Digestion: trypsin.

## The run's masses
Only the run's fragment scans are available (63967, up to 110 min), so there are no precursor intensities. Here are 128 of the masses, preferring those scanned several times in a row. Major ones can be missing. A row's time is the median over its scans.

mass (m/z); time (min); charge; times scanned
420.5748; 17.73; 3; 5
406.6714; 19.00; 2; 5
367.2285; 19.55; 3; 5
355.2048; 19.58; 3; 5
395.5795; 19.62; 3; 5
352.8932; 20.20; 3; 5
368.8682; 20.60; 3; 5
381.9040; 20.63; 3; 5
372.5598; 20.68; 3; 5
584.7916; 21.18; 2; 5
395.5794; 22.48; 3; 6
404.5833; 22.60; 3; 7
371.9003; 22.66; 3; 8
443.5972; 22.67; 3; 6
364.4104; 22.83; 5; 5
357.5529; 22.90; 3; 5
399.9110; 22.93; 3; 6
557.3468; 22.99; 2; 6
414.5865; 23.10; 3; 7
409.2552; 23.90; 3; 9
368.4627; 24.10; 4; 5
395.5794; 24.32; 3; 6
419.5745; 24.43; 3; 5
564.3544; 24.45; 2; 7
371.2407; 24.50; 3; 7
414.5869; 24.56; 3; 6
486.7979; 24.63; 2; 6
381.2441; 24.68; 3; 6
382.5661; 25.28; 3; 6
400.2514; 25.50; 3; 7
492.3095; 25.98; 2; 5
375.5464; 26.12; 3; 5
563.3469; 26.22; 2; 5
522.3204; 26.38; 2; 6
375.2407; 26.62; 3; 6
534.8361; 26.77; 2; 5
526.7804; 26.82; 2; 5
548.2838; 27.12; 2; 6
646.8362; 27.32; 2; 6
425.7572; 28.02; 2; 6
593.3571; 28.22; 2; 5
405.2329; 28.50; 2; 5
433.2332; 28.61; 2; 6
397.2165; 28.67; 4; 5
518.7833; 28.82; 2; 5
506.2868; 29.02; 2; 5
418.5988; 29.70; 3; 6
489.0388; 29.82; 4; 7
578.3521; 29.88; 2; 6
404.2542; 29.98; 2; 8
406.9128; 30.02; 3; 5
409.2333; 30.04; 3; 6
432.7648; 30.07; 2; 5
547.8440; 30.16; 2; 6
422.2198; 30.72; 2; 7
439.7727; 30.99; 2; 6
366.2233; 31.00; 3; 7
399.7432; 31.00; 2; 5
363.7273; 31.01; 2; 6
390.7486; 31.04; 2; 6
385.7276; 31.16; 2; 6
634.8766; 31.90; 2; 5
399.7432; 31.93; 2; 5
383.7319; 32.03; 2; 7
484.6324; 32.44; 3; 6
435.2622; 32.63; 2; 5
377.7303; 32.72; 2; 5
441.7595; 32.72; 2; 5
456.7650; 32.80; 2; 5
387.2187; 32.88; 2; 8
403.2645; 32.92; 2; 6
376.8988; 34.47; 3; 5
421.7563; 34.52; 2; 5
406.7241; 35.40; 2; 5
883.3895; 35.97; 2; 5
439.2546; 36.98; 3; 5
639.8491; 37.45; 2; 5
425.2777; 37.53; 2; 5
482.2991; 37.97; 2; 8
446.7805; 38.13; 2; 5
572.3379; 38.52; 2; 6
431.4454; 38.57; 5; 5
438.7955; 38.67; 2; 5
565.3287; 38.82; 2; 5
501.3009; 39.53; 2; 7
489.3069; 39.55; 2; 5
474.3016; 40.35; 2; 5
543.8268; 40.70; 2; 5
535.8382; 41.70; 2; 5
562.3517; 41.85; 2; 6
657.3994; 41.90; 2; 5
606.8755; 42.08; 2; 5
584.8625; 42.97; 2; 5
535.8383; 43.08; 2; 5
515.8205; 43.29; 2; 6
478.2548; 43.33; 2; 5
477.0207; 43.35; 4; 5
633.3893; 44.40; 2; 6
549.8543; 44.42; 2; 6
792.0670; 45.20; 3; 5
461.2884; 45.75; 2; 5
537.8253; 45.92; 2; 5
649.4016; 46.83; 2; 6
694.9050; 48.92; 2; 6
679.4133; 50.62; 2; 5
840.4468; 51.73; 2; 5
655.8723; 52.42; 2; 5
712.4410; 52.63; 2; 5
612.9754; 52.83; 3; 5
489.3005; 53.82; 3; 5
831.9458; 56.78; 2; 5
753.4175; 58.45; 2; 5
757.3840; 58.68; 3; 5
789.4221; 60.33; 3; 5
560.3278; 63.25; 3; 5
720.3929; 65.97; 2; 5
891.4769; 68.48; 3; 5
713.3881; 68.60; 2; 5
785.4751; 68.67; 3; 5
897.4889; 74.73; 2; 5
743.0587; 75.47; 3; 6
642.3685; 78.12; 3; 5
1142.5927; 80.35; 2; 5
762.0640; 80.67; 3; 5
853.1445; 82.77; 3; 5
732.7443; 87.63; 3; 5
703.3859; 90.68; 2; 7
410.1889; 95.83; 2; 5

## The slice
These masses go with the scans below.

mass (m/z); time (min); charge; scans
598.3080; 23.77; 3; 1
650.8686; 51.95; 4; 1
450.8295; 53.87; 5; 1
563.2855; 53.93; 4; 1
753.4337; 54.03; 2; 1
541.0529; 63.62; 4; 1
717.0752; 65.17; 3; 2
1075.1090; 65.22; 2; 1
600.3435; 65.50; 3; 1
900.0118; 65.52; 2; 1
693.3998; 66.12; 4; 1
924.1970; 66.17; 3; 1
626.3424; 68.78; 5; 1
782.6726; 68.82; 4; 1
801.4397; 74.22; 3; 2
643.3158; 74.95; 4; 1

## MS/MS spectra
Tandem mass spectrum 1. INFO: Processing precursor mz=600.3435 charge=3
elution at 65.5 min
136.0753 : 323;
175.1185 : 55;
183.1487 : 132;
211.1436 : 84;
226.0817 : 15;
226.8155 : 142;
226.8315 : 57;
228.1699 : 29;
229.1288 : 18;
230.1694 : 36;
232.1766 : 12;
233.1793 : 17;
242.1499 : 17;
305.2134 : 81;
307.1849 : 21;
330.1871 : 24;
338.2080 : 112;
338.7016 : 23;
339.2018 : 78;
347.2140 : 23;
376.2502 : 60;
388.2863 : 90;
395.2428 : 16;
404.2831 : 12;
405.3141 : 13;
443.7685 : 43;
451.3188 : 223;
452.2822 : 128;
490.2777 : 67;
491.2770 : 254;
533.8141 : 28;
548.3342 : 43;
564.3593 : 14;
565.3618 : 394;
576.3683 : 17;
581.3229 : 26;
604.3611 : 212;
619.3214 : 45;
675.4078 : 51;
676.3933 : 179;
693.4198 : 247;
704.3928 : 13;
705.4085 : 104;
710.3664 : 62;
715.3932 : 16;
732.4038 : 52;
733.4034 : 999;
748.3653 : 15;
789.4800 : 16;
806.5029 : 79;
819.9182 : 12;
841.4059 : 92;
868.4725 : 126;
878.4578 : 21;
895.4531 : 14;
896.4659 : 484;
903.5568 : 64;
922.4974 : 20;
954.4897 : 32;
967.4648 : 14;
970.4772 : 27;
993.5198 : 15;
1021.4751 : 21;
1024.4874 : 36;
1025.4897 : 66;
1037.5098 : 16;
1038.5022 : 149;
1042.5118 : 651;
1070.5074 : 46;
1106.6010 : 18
Leading candidate: [+304.2071]-ADLEYPLQNK[+304.2071]
Conf.: high, 99%
Peak identities:
* 136.0753 = immonium Y
* 183.1487 = PL-CO internal
* 211.1436 = PL internal
* 242.1499 = LQ internal
* 305.2134 = whole tag
* 338.7016 = y3-NH3++
* 339.2018 = PLQ internal
* 347.2140 = y3++
* 376.2502 = b1
* 395.2428 = y4-NH3++
* 443.7685 = y5-NH3++
* 451.3188 = y1
* 452.2822 = y5++
* 491.2770 = b2
* 533.8141 = y6++
* 548.3342 = y2-NH3
* 565.3618 = y2
* 576.3683 = a3
* 604.3611 = b3
* 675.4078 = y3-H2O
* 676.3933 = y3-NH3
* 693.4198 = y3
* 705.4085 = a4
* 715.3932 = b4-H2O
* 733.4034 = b4
* 789.4800 = y4-NH3
* 806.5029 = y4
* 868.4725 = a5
* 878.4578 = b5-H2O
* 896.4659 = b5
* 903.5568 = y5
* 993.5198 = b6
* 1106.6010 = b7

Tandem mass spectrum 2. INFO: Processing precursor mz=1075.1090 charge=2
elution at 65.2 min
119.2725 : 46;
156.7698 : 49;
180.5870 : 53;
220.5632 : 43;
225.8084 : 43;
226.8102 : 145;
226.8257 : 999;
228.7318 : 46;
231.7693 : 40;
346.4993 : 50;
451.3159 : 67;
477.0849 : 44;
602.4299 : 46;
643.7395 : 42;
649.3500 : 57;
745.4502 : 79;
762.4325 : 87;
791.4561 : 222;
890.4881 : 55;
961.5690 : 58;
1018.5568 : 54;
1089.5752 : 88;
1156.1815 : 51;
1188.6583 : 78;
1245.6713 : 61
Leading candidate: [+304.2071]-ENTLQQAVGLPDQK[+304.2071]
Conf.: high, 99%
Peak identities:
* 451.3159 = y1
* 649.3500 = b3
* 762.4325 = b4
* 791.4561 = y4
* 890.4881 = b5
* 961.5690 = y6
* 1018.5568 = b6
* 1089.5752 = b7
* 1188.6583 = b8
* 1245.6713 = b9

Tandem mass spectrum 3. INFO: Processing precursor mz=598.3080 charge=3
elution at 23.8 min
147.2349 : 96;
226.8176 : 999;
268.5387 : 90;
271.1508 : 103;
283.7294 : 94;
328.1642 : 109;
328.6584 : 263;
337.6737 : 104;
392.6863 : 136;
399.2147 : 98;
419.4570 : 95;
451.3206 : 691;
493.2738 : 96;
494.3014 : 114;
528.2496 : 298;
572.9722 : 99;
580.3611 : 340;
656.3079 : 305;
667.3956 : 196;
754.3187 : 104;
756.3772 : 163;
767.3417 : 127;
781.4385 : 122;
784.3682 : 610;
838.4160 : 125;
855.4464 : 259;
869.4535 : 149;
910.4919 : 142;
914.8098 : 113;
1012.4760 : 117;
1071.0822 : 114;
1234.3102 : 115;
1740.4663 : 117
Leading candidate: NRQEQQVENSEK[+304.2071]
Conf.: high, 99%
Peak identities:
* 271.1508 = b2
* 328.6584 = b5++
* 392.6863 = b6++
* 399.2147 = b3
* 451.3206 = y1
* 528.2496 = b4
* 580.3611 = y2
* 656.3079 = b5
* 667.3956 = y3
* 756.3772 = a6
* 767.3417 = b6-NH3
* 781.4385 = y4
* 784.3682 = b6
* 910.4919 = y5
* 1012.4760 = b8

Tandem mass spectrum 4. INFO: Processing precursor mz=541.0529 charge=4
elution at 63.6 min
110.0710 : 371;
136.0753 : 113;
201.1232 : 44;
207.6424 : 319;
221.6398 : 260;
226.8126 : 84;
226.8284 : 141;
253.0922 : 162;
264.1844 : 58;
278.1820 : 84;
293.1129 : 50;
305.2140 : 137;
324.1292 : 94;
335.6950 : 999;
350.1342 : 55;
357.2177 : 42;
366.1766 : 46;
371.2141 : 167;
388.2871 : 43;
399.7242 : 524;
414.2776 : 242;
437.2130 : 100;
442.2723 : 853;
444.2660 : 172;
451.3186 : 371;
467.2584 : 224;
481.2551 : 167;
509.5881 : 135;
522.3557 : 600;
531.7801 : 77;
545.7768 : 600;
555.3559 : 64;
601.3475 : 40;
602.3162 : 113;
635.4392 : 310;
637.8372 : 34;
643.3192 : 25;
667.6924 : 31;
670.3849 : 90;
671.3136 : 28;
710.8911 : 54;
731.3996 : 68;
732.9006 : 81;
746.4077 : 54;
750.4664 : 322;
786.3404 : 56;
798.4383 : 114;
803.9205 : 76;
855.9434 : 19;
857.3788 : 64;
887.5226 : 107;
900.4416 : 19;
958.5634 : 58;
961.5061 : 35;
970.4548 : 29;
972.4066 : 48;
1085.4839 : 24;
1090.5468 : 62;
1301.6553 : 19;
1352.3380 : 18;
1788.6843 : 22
Leading candidate: [+304.2071]-HLDAGYELAHDIAK[+304.2071]
Conf.: high, 99%
Peak identities:
* 110.0710 = immonium H
* 136.0753 = immonium Y
* 221.6398 = b1++
* 253.0922 = HD internal
* 278.1820 = b2++
* 293.1129 = YE internal
* 305.2140 = whole tag
* 324.1292 = AHD internal
* 335.6950 = b3++
* 350.1342 = GYE internal
* 366.1766 = HDI internal
* 371.2141 = b4++
* 399.7242 = b5++
* 414.2776 = a1
* 437.2130 = LAHD internal
* 442.2723 = b1
* 444.2660 = y5++
* 451.3186 = y1
* 481.2551 = b6++
* 509.5881 = b11+++
* 522.3557 = y2
* 545.7768 = b7++
* 555.3559 = b2
* 602.3162 = b8++
* 635.4392 = y3
* 637.8372 = b9++
* 670.3849 = b3
* 710.8911 = y10++
* 746.4077 = y11++
* 750.4664 = y4
* 798.4383 = b5
* 803.9205 = y12++
* 855.9434 = b13++
* 887.5226 = y5
* 958.5634 = y6
* 961.5061 = b6
* 1090.5468 = b7

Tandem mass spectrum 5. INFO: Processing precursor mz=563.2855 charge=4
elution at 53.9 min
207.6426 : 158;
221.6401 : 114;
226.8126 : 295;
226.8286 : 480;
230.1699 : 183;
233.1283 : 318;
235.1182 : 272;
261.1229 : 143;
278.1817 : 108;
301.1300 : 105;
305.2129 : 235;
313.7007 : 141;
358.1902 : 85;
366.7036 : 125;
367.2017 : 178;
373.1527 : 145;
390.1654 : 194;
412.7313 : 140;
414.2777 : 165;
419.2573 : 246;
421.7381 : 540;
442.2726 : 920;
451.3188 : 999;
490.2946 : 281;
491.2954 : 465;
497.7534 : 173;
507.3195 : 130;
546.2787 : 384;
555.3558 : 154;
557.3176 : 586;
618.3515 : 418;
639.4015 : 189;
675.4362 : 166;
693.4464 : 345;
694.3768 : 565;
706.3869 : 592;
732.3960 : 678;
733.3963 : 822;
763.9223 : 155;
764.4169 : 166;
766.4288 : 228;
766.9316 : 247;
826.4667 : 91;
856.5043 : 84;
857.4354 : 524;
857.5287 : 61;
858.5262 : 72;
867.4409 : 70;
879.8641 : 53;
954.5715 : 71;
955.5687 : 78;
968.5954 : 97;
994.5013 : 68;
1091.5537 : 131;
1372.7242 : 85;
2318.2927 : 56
Leading candidate: [+304.2071]-HIATDMADPHYHPVWR
Conf.: high, 99%
Peak identities:
* 221.6401 = b1++
* 278.1817 = b2++
* 305.2129 = whole tag
* 313.7007 = b3++
* 412.7313 = b5-H2O++
* 414.2777 = a1
* 421.7381 = b5++
* 442.2726 = b1
* 497.7534 = y7++
* 546.2787 = y8++
* 555.3558 = b2
* 557.3176 = y4
* 694.3768 = y5
* 857.4354 = y6
* 994.5013 = y7
* 1091.5537 = y8
Probable co-eluting peptide: [+304.2071]-NAQNPYELK[+304.2071], charge 3, m/z 562.32; its peaks: y1 451.3188, b2 490.2946, b3 618.3515, y3 693.4464, b4 732.3960, y4 856.5043

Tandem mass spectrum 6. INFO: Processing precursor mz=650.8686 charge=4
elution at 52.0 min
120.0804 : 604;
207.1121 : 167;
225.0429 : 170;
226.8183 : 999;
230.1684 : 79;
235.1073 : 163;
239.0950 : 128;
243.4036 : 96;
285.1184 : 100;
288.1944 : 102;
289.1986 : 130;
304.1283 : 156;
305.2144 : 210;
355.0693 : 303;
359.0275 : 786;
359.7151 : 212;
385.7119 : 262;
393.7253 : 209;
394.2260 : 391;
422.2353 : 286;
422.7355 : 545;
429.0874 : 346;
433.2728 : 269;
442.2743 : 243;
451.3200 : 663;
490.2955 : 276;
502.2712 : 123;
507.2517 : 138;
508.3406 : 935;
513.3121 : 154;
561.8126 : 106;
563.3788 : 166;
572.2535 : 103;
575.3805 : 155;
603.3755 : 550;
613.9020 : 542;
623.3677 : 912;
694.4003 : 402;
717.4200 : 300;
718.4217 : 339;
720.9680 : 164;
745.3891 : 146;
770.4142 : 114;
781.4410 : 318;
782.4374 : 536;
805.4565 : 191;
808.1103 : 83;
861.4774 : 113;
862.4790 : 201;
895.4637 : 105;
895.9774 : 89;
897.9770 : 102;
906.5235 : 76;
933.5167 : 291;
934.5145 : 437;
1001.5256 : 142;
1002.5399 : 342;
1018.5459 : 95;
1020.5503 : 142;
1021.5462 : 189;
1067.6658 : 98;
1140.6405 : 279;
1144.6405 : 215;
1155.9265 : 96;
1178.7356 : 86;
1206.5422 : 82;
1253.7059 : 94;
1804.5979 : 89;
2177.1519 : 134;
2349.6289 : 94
Leading candidate: [+304.2071]-HAEQENM[+15.9949]TLTELK[+304.2071]K[+304.2071]
Conf.: fairly high, 90%
Peak identities:
* 305.2144 = whole tag
* 385.7119 = b4++
* 442.2743 = b1
* 451.3200 = y1
* 507.2517 = b6++
* 513.3121 = b2
* 563.3788 = y4++
* 572.2535 = b7-NH3++
* 613.9020 = y5++
* 720.9680 = y7++
* 770.4142 = b4
Probable co-eluting peptide: [+304.2071]-QGINSGASFSADGK[+304.2071], charge 3, m/z 649.69; its peaks: b2 490.2955, y2 508.3406, b3 603.3755, y3 623.3677, b4 717.4200, y5 781.4410, b6 861.4774

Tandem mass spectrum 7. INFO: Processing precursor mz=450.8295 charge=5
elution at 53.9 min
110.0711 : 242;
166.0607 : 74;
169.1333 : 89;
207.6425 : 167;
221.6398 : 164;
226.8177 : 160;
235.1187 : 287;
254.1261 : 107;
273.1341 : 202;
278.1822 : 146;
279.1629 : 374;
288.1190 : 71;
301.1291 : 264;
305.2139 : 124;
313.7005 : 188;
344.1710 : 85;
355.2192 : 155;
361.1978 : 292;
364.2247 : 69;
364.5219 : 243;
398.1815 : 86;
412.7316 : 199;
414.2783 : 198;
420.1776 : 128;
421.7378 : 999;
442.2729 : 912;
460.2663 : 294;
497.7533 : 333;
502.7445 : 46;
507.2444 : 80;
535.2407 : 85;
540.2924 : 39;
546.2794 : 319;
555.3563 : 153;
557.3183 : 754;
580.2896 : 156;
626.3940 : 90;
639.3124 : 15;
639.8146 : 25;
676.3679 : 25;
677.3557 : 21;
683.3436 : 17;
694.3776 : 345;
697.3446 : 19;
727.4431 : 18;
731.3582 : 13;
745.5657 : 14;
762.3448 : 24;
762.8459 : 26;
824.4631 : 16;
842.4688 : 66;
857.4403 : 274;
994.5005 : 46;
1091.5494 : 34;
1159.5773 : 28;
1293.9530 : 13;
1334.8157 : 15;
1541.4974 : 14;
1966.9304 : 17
Same neutral mass as scan 5, in a different charge state and at about the same time. Recurring here: that scan's b5++, y4, y5, y6, y7, y7++, y8 and y8++.
Leading candidate: [+304.2071]-HIATDMADPHYHPVWR
Conf.: high, 99%
Peak identities:
* 110.0711 = immonium H
* 221.6398 = b1++
* 235.1187 = PH internal
* 273.1341 = HY-CO internal
* 278.1822 = b2++
* 279.1629 = y4++
* 288.1190 = ATD internal
* 301.1291 = HY internal
* 305.2139 = whole tag
* 313.7005 = b3++
* 344.1710 = y2-NH3
* 355.2192 = b4-H2O++
* 361.1978 = y2
* 364.2247 = b4++
* 364.5219 = y8+++
* 398.1815 = PHY internal
* 412.7316 = b5-H2O++
* 414.2783 = a1
* 421.7378 = b5++
* 442.2729 = b1
* 460.2663 = y3
* 497.7533 = y7++
* 535.2407 = PHYH internal
* 540.2924 = y4-NH3
* 546.2794 = y8++
* 555.3563 = b2
* 557.3183 = y4
* 580.2896 = b8++
* 626.3940 = b3
* 639.3124 = y10++
* 677.3557 = y5-NH3
* 694.3776 = y5
* 697.3446 = b10++
* 727.4431 = b4
* 731.3582 = PHYHPV internal
* 762.3448 = y12++
* 762.8459 = y12++ iso1
* 824.4631 = b5-H2O
* 842.4688 = b5
* 857.4403 = y6
* 994.5005 = y7
* 1091.5494 = y8
* 1159.5773 = b8

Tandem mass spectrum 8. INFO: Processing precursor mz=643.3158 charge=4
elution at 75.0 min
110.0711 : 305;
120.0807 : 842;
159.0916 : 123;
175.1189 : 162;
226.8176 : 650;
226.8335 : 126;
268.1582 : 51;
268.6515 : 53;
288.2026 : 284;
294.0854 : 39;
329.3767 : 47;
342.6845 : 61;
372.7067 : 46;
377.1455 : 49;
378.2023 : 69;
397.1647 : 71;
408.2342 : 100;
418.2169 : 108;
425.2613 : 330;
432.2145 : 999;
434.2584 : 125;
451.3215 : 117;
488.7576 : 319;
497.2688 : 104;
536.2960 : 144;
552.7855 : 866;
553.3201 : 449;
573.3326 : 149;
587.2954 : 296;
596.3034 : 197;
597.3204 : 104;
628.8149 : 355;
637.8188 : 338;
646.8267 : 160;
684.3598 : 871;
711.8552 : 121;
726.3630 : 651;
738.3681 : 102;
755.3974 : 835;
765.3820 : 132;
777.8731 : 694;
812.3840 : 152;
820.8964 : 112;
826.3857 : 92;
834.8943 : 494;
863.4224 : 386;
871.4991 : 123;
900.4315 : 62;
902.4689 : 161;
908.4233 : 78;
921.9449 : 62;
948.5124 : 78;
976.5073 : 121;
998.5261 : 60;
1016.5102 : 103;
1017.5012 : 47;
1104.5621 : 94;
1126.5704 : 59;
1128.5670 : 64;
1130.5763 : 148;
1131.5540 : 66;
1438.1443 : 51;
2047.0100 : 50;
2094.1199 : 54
Leading candidate: [+304.2071]-EYEHLQSTFDNFAMQHIR
Conf.: high, 99%
Peak identities:
* 110.0711 = immonium H
* 120.0807 = immonium F
* 175.1189 = y1
* 268.6515 = y4-NH3++
* 288.2026 = y2
* 342.6845 = y5++
* 377.1455 = FDN internal
* 378.2023 = y6++
* 397.1647 = MQH internal
* 408.2342 = y3-NH3
* 425.2613 = y3
* 432.2145 = b4++
* 434.2584 = b1
* 488.7576 = b5++
* 536.2960 = y4-NH3
* 552.7855 = b6++
* 553.3201 = y4
* 587.2954 = b7-H2O++
* 596.3034 = b7++
* 597.3204 = b2
* 637.8188 = b8-H2O++
* 646.8267 = b8++
* 684.3598 = y5
* 726.3630 = b3
* 738.3681 = y6-NH3
* 755.3974 = y6
* 777.8731 = b10++
* 826.3857 = b11-NH3++
* 834.8943 = b11++
* 863.4224 = b4
* 902.4689 = y7
* 908.4233 = b12++
* 948.5124 = a5
* 976.5073 = b5
* 1016.5102 = y8
* 1104.5621 = b6

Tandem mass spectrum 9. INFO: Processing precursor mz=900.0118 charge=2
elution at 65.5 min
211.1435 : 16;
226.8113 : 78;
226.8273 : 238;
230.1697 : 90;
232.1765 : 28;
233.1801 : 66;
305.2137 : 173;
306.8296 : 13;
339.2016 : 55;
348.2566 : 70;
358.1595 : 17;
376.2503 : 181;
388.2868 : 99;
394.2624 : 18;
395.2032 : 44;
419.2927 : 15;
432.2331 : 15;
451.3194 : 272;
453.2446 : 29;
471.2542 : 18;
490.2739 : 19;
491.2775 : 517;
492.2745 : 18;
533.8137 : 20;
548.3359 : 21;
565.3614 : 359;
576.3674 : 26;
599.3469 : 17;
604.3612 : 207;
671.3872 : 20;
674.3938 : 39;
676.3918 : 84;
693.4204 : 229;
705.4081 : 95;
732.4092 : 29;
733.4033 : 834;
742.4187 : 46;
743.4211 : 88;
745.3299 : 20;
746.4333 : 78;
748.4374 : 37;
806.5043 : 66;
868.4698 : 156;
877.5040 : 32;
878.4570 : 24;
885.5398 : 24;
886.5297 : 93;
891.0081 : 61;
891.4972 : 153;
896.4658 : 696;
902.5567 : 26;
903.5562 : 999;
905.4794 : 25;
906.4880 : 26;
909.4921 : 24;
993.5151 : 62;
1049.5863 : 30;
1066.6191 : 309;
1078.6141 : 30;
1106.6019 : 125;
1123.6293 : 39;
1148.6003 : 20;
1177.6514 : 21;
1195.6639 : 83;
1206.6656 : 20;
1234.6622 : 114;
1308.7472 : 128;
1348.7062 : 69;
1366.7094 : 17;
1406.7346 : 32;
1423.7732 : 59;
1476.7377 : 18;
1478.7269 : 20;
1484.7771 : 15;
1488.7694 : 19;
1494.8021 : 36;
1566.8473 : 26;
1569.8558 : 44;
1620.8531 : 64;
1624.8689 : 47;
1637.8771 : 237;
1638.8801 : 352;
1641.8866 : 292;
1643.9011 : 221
The same neutral mass as scan 1, at another charge and at about the same time. The peaks in common include that scan's b6, b7, y1, y2, y3, y4, y5 and y6++.
Leading candidate: [+304.2071]-ADLEYPLQNK[+304.2071]
Conf.: high, 99%
Peak identities:
* 211.1435 = PL internal
* 305.2137 = whole tag
* 339.2016 = PLQ internal
* 348.2566 = a1
* 358.1595 = DLE internal
* 376.2503 = b1
* 451.3194 = y1
* 453.2446 = PLQN internal
* 491.2775 = b2
* 533.8137 = y6++
* 548.3359 = y2-NH3
* 565.3614 = y2
* 576.3674 = a3
* 604.3612 = b3
* 676.3918 = y3-NH3
* 693.4204 = y3
* 705.4081 = a4
* 733.4033 = b4
* 806.5043 = y4
* 868.4698 = a5
* 878.4570 = b5-H2O
* 886.5297 = y5-NH3
* 891.0081 = precursor-H2O++
* 891.4972 = precursor-NH3++
* 896.4658 = b5
* 903.5562 = y5
* 993.5151 = b6
* 1049.5863 = y6-NH3
* 1066.6191 = y6
* 1078.6141 = a7
* 1106.6019 = b7
* 1177.6514 = y7-H2O
* 1195.6639 = y7
* 1206.6656 = a8
* 1234.6622 = b8
* 1308.7472 = y8
* 1348.7062 = b9
* 1406.7346 = y9-NH3
* 1423.7732 = y9

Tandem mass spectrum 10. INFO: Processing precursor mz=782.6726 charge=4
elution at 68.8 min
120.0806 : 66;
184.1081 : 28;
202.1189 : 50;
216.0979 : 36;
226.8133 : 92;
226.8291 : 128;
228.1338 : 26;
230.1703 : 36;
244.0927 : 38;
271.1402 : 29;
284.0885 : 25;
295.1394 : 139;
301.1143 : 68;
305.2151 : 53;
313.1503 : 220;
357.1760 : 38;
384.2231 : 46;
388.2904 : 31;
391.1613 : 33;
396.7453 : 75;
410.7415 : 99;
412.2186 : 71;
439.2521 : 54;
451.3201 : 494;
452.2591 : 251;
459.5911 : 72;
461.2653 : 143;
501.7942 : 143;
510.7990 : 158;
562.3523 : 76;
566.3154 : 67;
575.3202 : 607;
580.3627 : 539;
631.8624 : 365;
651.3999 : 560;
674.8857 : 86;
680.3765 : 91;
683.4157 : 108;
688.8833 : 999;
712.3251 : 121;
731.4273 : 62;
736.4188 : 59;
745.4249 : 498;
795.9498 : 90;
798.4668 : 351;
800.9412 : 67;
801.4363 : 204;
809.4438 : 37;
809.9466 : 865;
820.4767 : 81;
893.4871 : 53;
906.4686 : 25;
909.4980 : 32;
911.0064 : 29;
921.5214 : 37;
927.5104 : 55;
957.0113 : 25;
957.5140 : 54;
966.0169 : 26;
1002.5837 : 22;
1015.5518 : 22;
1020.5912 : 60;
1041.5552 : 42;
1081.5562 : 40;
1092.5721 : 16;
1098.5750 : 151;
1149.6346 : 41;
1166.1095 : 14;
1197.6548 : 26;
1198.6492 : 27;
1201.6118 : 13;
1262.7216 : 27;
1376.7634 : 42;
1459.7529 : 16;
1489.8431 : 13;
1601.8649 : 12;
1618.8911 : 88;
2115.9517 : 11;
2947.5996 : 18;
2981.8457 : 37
Leading candidate: [+304.2071]-LHGAHTVELNLEPSQVGNEFAEK[+304.2071]
Conf.: high, 99%
Peak identities:
* 120.0806 = immonium F
* 216.0979 = SQ internal
* 228.1338 = LN internal
* 244.0927 = NE internal
* 271.1402 = VGN internal
* 295.1394 = PSQ-H2O internal
* 301.1143 = GNE internal
* 305.2151 = whole tag
* 313.1503 = PSQ internal
* 357.1760 = ELN internal
* 391.1613 = NEF internal
* 410.7415 = b5++
* 412.2186 = PSQV internal
* 451.3201 = y1
* 452.2591 = b6-H2O++
* 459.5911 = b10+++
* 461.2653 = b6++
* 501.7942 = b7-H2O++
* 510.7990 = b7++
* 562.3523 = y2-H2O
* 566.3154 = b8-H2O++
* 575.3202 = b8++
* 580.3627 = y2
* 631.8624 = b9++
* 651.3999 = y3
* 680.3765 = b10-NH3++
* 683.4157 = b4
* 688.8833 = b10++
* 736.4188 = b11-H2O++
* 745.4249 = b11++
* 798.4668 = y4
* 800.9412 = b12-H2O++
* 801.4363 = b12-NH3++
* 809.9466 = b12++
* 820.4767 = b5
* 909.4980 = y5-H2O
* 921.5214 = b6
* 927.5104 = y5
* 957.0113 = b15-H2O++
* 957.5140 = b15-NH3++
* 966.0169 = b15++
* 1002.5837 = b7-H2O
* 1015.5518 = b16++
* 1020.5912 = b7
* 1041.5552 = y6
* 1081.5562 = y7-NH3
* 1092.5721 = b18-NH3++
* 1098.5750 = y7
* 1149.6346 = b8
* 1262.7216 = b9
* 1376.7634 = b10
* 1489.8431 = b11
* 1601.8649 = b12-NH3
* 1618.8911 = b12

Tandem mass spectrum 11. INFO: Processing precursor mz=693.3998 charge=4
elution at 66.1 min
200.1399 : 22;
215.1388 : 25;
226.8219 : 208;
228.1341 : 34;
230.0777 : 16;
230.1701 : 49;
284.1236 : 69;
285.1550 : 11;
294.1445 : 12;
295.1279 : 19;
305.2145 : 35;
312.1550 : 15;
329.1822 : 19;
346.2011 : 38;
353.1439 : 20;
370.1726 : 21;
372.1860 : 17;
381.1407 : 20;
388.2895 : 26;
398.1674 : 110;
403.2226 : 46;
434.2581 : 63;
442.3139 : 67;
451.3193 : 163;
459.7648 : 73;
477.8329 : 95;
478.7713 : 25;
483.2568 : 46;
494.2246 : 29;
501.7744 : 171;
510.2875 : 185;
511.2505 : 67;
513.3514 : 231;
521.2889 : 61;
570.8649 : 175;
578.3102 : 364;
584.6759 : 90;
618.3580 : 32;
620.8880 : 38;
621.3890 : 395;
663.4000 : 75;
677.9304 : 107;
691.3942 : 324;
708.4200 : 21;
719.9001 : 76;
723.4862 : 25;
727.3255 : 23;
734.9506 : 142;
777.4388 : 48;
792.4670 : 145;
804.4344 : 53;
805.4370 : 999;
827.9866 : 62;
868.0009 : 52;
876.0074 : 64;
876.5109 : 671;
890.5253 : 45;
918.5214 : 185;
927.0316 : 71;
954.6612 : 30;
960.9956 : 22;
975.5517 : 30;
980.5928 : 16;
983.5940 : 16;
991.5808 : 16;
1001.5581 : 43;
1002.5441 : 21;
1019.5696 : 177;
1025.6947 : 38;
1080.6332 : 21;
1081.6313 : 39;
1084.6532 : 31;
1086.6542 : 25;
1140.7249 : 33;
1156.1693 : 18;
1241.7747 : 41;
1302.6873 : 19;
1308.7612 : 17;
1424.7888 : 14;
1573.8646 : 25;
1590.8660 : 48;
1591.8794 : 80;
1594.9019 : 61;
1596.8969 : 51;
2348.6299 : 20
Leading candidate: [+304.2071]-ESGLNITPADNLTDAAK[+304.2071]K[+304.2071]
Conf.: high, 99%
Peak identities:
* 200.1399 = LN-CO internal
* 215.1388 = IT internal
* 228.1341 = LN internal
* 230.0777 = DN internal
* 284.1236 = PAD internal
* 285.1550 = GLN internal
* 305.2145 = whole tag
* 329.1822 = NIT internal
* 372.1860 = SGLN internal
* 398.1674 = PADN internal
* 434.2581 = b1
* 442.3139 = y2++
* 451.3193 = y1
* 477.8329 = y3++
* 511.2505 = PADNL internal
* 513.3514 = y4++
* 521.2889 = b2
* 570.8649 = y5++
* 578.3102 = b3
* 584.6759 = y11+++
* 618.3580 = y12+++
* 621.3890 = y6++
* 663.4000 = a4
* 677.9304 = y7++
* 691.3942 = b4
* 734.9506 = y8++
* 777.4388 = a5
* 792.4670 = y9++
* 805.4370 = b5
* 827.9866 = y10++
* 868.0009 = y11-NH3++
* 876.5109 = y11++
* 890.5253 = a6
* 918.5214 = b6
* 927.0316 = y12++
* 954.6612 = y3
* 991.5808 = a7
* 1001.5581 = b7-H2O
* 1002.5441 = b7-NH3
* 1019.5696 = b7
* 1025.6947 = y4
* 1140.7249 = y5
* 1241.7747 = y6
* 1302.6873 = b10

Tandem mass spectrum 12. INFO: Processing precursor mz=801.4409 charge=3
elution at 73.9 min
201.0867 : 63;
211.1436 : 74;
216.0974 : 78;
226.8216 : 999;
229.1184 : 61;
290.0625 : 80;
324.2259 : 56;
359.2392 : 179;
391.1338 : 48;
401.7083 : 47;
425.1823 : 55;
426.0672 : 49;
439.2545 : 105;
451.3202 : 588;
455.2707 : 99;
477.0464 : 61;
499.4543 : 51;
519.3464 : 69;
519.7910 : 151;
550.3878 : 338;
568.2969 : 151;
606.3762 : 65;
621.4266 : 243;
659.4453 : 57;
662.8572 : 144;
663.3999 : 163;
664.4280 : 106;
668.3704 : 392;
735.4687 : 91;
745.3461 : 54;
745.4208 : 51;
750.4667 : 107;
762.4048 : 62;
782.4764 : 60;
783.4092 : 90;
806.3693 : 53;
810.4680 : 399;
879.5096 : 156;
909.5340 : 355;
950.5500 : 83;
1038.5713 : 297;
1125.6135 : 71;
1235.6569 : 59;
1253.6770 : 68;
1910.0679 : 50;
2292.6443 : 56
Leading candidate: [+304.2071]-TLSGFVESQAQAEEAVK[+304.2071]
Conf.: high, 99%
Peak identities:
* 201.0867 = AE internal
* 216.0974 = SQ internal
* 229.1184 = VE internal
* 451.3202 = y1
* 519.3464 = b2
* 550.3878 = y2
* 606.3762 = b3
* 621.4266 = y3
* 663.3999 = b4
* 750.4667 = y4
* 782.4764 = a5
* 810.4680 = b5
* 879.5096 = y5
* 909.5340 = b6
* 950.5500 = y6
* 1038.5713 = b7
* 1125.6135 = b8
* 1235.6569 = b9-H2O
* 1253.6770 = b9

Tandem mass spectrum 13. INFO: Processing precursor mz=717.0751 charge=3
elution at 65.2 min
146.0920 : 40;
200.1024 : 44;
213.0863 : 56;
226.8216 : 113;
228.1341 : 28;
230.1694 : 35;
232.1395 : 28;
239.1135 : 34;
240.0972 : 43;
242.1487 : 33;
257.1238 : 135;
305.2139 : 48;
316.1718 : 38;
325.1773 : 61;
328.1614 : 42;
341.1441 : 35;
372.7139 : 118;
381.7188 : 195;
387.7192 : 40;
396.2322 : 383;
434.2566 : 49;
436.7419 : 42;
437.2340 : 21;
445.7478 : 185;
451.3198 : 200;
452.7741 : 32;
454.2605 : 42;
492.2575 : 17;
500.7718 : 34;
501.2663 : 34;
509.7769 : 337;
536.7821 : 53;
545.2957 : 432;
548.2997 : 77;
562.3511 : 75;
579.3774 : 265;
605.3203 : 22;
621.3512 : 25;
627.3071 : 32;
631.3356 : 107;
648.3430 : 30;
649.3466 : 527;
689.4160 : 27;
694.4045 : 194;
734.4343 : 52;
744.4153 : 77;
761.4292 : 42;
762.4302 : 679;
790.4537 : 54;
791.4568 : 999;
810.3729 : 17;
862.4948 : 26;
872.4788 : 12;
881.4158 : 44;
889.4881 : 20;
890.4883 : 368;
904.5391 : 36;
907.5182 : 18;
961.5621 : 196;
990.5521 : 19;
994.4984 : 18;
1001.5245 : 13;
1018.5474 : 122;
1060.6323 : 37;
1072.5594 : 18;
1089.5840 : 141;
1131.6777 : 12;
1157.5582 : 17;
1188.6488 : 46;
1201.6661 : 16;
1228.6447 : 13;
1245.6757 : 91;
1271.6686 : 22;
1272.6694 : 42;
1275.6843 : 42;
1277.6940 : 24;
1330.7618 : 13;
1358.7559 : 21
Same neutral mass as scan 2, in a different charge state and at about the same time. Recurring here: scan 2's b5, b6, b7, b8, b9, y1, y4 and y6.
Leading candidate: [+304.2071]-ENTLQQAVGLPDQK[+304.2071]
Conf.: high, 99%
Peak identities:
* 200.1024 = QA internal
* 213.0863 = PD internal
* 228.1341 = AVG internal
* 242.1487 = LQ internal
* 257.1238 = QQ internal
* 305.2139 = whole tag
* 328.1614 = QQA internal
* 341.1441 = PDQ internal
* 387.7192 = y4-NH3++
* 396.2322 = y4++
* 434.2566 = b1
* 451.3198 = y1
* 452.7741 = y5++
* 548.2997 = b2
* 562.3511 = y2-NH3
* 579.3774 = y2
* 621.3512 = a3
* 631.3356 = b3-H2O
* 649.3466 = b3
* 694.4045 = y3
* 734.4343 = a4
* 744.4153 = b4-H2O
* 762.4302 = b4
* 791.4568 = y4
* 862.4948 = a5
* 872.4788 = b5-H2O
* 890.4883 = b5
* 904.5391 = y5
* 961.5621 = y6
* 990.5521 = a6
* 1001.5245 = b6-NH3
* 1018.5474 = b6
* 1060.6323 = y7
* 1072.5594 = b7-NH3
* 1089.5840 = b7
* 1131.6777 = y8
* 1188.6488 = b8
* 1228.6447 = b9-NH3
* 1245.6757 = b9
* 1330.7618 = a10
* 1358.7559 = b10
Probable co-eluting peptide: [+304.2071]-YDANNIYLAANYGETR, charge 3, m/z 718.03; its peaks: y7 810.3729, y8 881.4158, y9 994.4984, y10 1157.5582

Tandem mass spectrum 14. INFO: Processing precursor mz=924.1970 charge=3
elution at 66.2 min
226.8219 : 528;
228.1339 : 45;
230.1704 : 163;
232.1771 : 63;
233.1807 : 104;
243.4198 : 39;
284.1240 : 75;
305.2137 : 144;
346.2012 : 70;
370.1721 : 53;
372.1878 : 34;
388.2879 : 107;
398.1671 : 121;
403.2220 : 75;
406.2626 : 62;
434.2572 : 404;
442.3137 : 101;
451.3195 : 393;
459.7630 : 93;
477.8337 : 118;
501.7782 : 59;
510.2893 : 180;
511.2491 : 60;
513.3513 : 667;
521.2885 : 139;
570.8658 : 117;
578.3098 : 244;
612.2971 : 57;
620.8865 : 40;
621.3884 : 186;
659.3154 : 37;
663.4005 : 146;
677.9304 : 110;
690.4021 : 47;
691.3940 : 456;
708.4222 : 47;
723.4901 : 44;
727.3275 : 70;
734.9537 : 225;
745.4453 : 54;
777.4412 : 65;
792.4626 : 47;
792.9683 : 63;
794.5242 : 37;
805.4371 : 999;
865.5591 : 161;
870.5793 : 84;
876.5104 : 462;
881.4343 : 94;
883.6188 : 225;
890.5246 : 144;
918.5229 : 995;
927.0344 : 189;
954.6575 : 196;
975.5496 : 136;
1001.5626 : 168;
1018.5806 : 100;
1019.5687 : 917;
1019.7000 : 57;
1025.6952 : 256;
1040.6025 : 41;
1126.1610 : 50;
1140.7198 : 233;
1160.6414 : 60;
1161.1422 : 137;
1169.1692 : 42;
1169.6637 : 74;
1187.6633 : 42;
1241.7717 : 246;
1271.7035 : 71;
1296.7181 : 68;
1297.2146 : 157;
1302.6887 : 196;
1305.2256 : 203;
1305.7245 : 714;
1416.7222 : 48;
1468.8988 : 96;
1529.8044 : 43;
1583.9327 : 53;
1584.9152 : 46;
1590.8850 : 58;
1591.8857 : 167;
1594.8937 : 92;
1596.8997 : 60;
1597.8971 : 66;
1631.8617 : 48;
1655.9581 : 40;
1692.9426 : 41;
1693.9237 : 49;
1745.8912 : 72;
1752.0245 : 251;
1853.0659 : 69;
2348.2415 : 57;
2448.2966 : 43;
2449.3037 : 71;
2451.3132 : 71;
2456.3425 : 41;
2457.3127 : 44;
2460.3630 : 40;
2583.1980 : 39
The same neutral mass as scan 11, at another charge and at about the same time. Shared peaks include that scan's y5++, y6, y6++, y7++, y8++, y9++, y11++ and y12++.
Leading candidate: [+304.2071]-ESGLNITPADNLTDAAK[+304.2071]K[+304.2071]
Conf.: high, 99%
Peak identities:
* 228.1339 = LN internal
* 284.1240 = PAD internal
* 305.2137 = whole tag
* 372.1878 = SGLN internal
* 398.1671 = PADN internal
* 406.2626 = a1
* 434.2572 = b1
* 442.3137 = y2++
* 451.3195 = y1
* 477.8337 = y3++
* 511.2491 = PADNL internal
* 513.3513 = y4++
* 521.2885 = b2
* 570.8658 = y5++
* 578.3098 = b3
* 612.2971 = PADNLT internal
* 621.3884 = y6++
* 663.4005 = a4
* 677.9304 = y7++
* 691.3940 = b4
* 734.9537 = y8++
* 777.4412 = a5
* 792.4626 = y9++
* 792.9683 = y9++ iso1
* 805.4371 = b5
* 876.5104 = y11++
* 883.6188 = y2
* 890.5246 = a6
* 918.5229 = b6
* 927.0344 = y12++
* 954.6575 = y3
* 1001.5626 = b7-H2O
* 1019.5687 = b7
* 1025.6952 = y4
* 1040.6025 = y14++
* 1140.7198 = y5
* 1160.6414 = b17++
* 1161.1422 = b17++ iso1
* 1169.1692 = y17++
* 1169.6637 = y17++ iso1
* 1187.6633 = b9
* 1241.7717 = y6
* 1302.6887 = b10
* 1416.7222 = b11
* 1468.8988 = y8
* 1529.8044 = b12
* 1583.9327 = y9
* 1745.8912 = b14
* 1752.0245 = y11
* 1853.0659 = y12

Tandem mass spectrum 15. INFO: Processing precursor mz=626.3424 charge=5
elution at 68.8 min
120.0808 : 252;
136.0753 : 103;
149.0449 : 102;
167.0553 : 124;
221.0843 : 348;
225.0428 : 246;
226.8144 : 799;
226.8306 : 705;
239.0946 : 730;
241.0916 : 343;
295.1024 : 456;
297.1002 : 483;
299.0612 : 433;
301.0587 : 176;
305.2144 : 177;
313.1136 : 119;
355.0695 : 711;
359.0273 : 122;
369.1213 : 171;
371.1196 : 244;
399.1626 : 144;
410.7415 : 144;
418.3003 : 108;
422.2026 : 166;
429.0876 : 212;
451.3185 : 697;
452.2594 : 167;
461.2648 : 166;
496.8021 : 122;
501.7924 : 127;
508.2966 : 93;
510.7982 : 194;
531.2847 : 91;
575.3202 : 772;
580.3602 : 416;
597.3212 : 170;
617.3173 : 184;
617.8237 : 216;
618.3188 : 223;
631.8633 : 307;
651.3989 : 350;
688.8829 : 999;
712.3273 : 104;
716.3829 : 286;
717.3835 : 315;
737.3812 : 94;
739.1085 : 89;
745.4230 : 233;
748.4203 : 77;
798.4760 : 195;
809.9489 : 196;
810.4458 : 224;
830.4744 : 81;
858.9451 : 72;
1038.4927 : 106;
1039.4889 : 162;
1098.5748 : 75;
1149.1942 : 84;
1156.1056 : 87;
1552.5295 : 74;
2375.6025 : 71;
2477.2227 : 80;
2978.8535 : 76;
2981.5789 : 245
Same neutral mass as scan 10, in a different charge state and at about the same time. Recurring here: scan 10's b10++, b11++, b12++, y1, y2, y3, y4 and y7.
Leading candidate: [+304.2071]-LHGAHTVELNLEPSQVGNEFAEK[+304.2071]
Conf.: fairly high, 90%
Peak identities:
* 120.0808 = immonium F
* 305.2144 = whole tag
* 410.7415 = b5++
* 418.3003 = b1
* 451.3185 = y1
* 452.2594 = b6-H2O++
* 461.2648 = b6++
* 501.7924 = b7-H2O++
* 510.7982 = b7++
* 575.3202 = b8++
* 580.3602 = y2
* 631.8633 = b9++
* 651.3989 = y3
* 688.8829 = b10++
* 745.4230 = b11++
* 798.4760 = y4
* 809.9489 = b12++
* 810.4458 = b12++ iso1
* 1098.5748 = y7

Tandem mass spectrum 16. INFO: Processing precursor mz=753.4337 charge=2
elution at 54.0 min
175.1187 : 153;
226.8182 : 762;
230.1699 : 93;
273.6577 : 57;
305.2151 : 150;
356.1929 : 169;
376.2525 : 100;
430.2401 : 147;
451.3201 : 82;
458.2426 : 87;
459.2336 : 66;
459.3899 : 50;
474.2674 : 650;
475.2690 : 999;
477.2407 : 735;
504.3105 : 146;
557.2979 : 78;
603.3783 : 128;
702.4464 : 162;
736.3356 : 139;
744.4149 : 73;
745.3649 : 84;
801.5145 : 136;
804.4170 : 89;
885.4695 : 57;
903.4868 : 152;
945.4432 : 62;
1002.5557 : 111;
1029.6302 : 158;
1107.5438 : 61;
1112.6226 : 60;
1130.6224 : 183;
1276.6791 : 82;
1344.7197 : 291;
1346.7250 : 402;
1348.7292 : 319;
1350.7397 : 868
Leading candidate: [+304.2071]-AQVVVLDSNTR
Conf.: high, 99%
Peak identities:
* 175.1187 = y1
* 305.2151 = whole tag
* 376.2525 = b1
* 459.2336 = y4-H2O
* 477.2407 = y4
* 504.3105 = b2
* 557.2979 = y10-NH3++
* 603.3783 = b3
* 702.4464 = b4
* 801.5145 = b5
* 804.4170 = y7
* 885.4695 = y8-H2O
* 903.4868 = y8
* 1002.5557 = y9
* 1029.6302 = b7
* 1130.6224 = y10

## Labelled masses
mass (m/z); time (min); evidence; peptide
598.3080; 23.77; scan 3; NRQEQQVENSEK[+304.2071]
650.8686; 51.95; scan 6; [+304.2071]-HAEQENM[+15.9949]TLTELK[+304.2071]K[+304.2071]
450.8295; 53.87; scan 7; [+304.2071]-HIATDMADPHYHPVWR
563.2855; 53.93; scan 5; [+304.2071]-HIATDMADPHYHPVWR
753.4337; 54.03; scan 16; [+304.2071]-AQVVVLDSNTR
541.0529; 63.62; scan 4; [+304.2071]-HLDAGYELAHDIAK[+304.2071]
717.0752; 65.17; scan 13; [+304.2071]-ENTLQQAVGLPDQK[+304.2071]
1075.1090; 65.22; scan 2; [+304.2071]-ENTLQQAVGLPDQK[+304.2071]
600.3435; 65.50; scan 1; [+304.2071]-ADLEYPLQNK[+304.2071]
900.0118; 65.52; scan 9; [+304.2071]-ADLEYPLQNK[+304.2071]
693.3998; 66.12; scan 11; [+304.2071]-ESGLNITPADNLTDAAK[+304.2071]K[+304.2071]
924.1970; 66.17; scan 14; [+304.2071]-ESGLNITPADNLTDAAK[+304.2071]K[+304.2071]
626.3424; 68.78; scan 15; [+304.2071]-LHGAHTVELNLEPSQVGNEFAEK[+304.2071]
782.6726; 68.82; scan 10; [+304.2071]-LHGAHTVELNLEPSQVGNEFAEK[+304.2071]
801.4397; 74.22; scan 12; [+304.2071]-TLSGFVESQAQAEEAVK[+304.2071]
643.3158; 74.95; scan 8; [+304.2071]-EYEHLQSTFDNFAMQHIR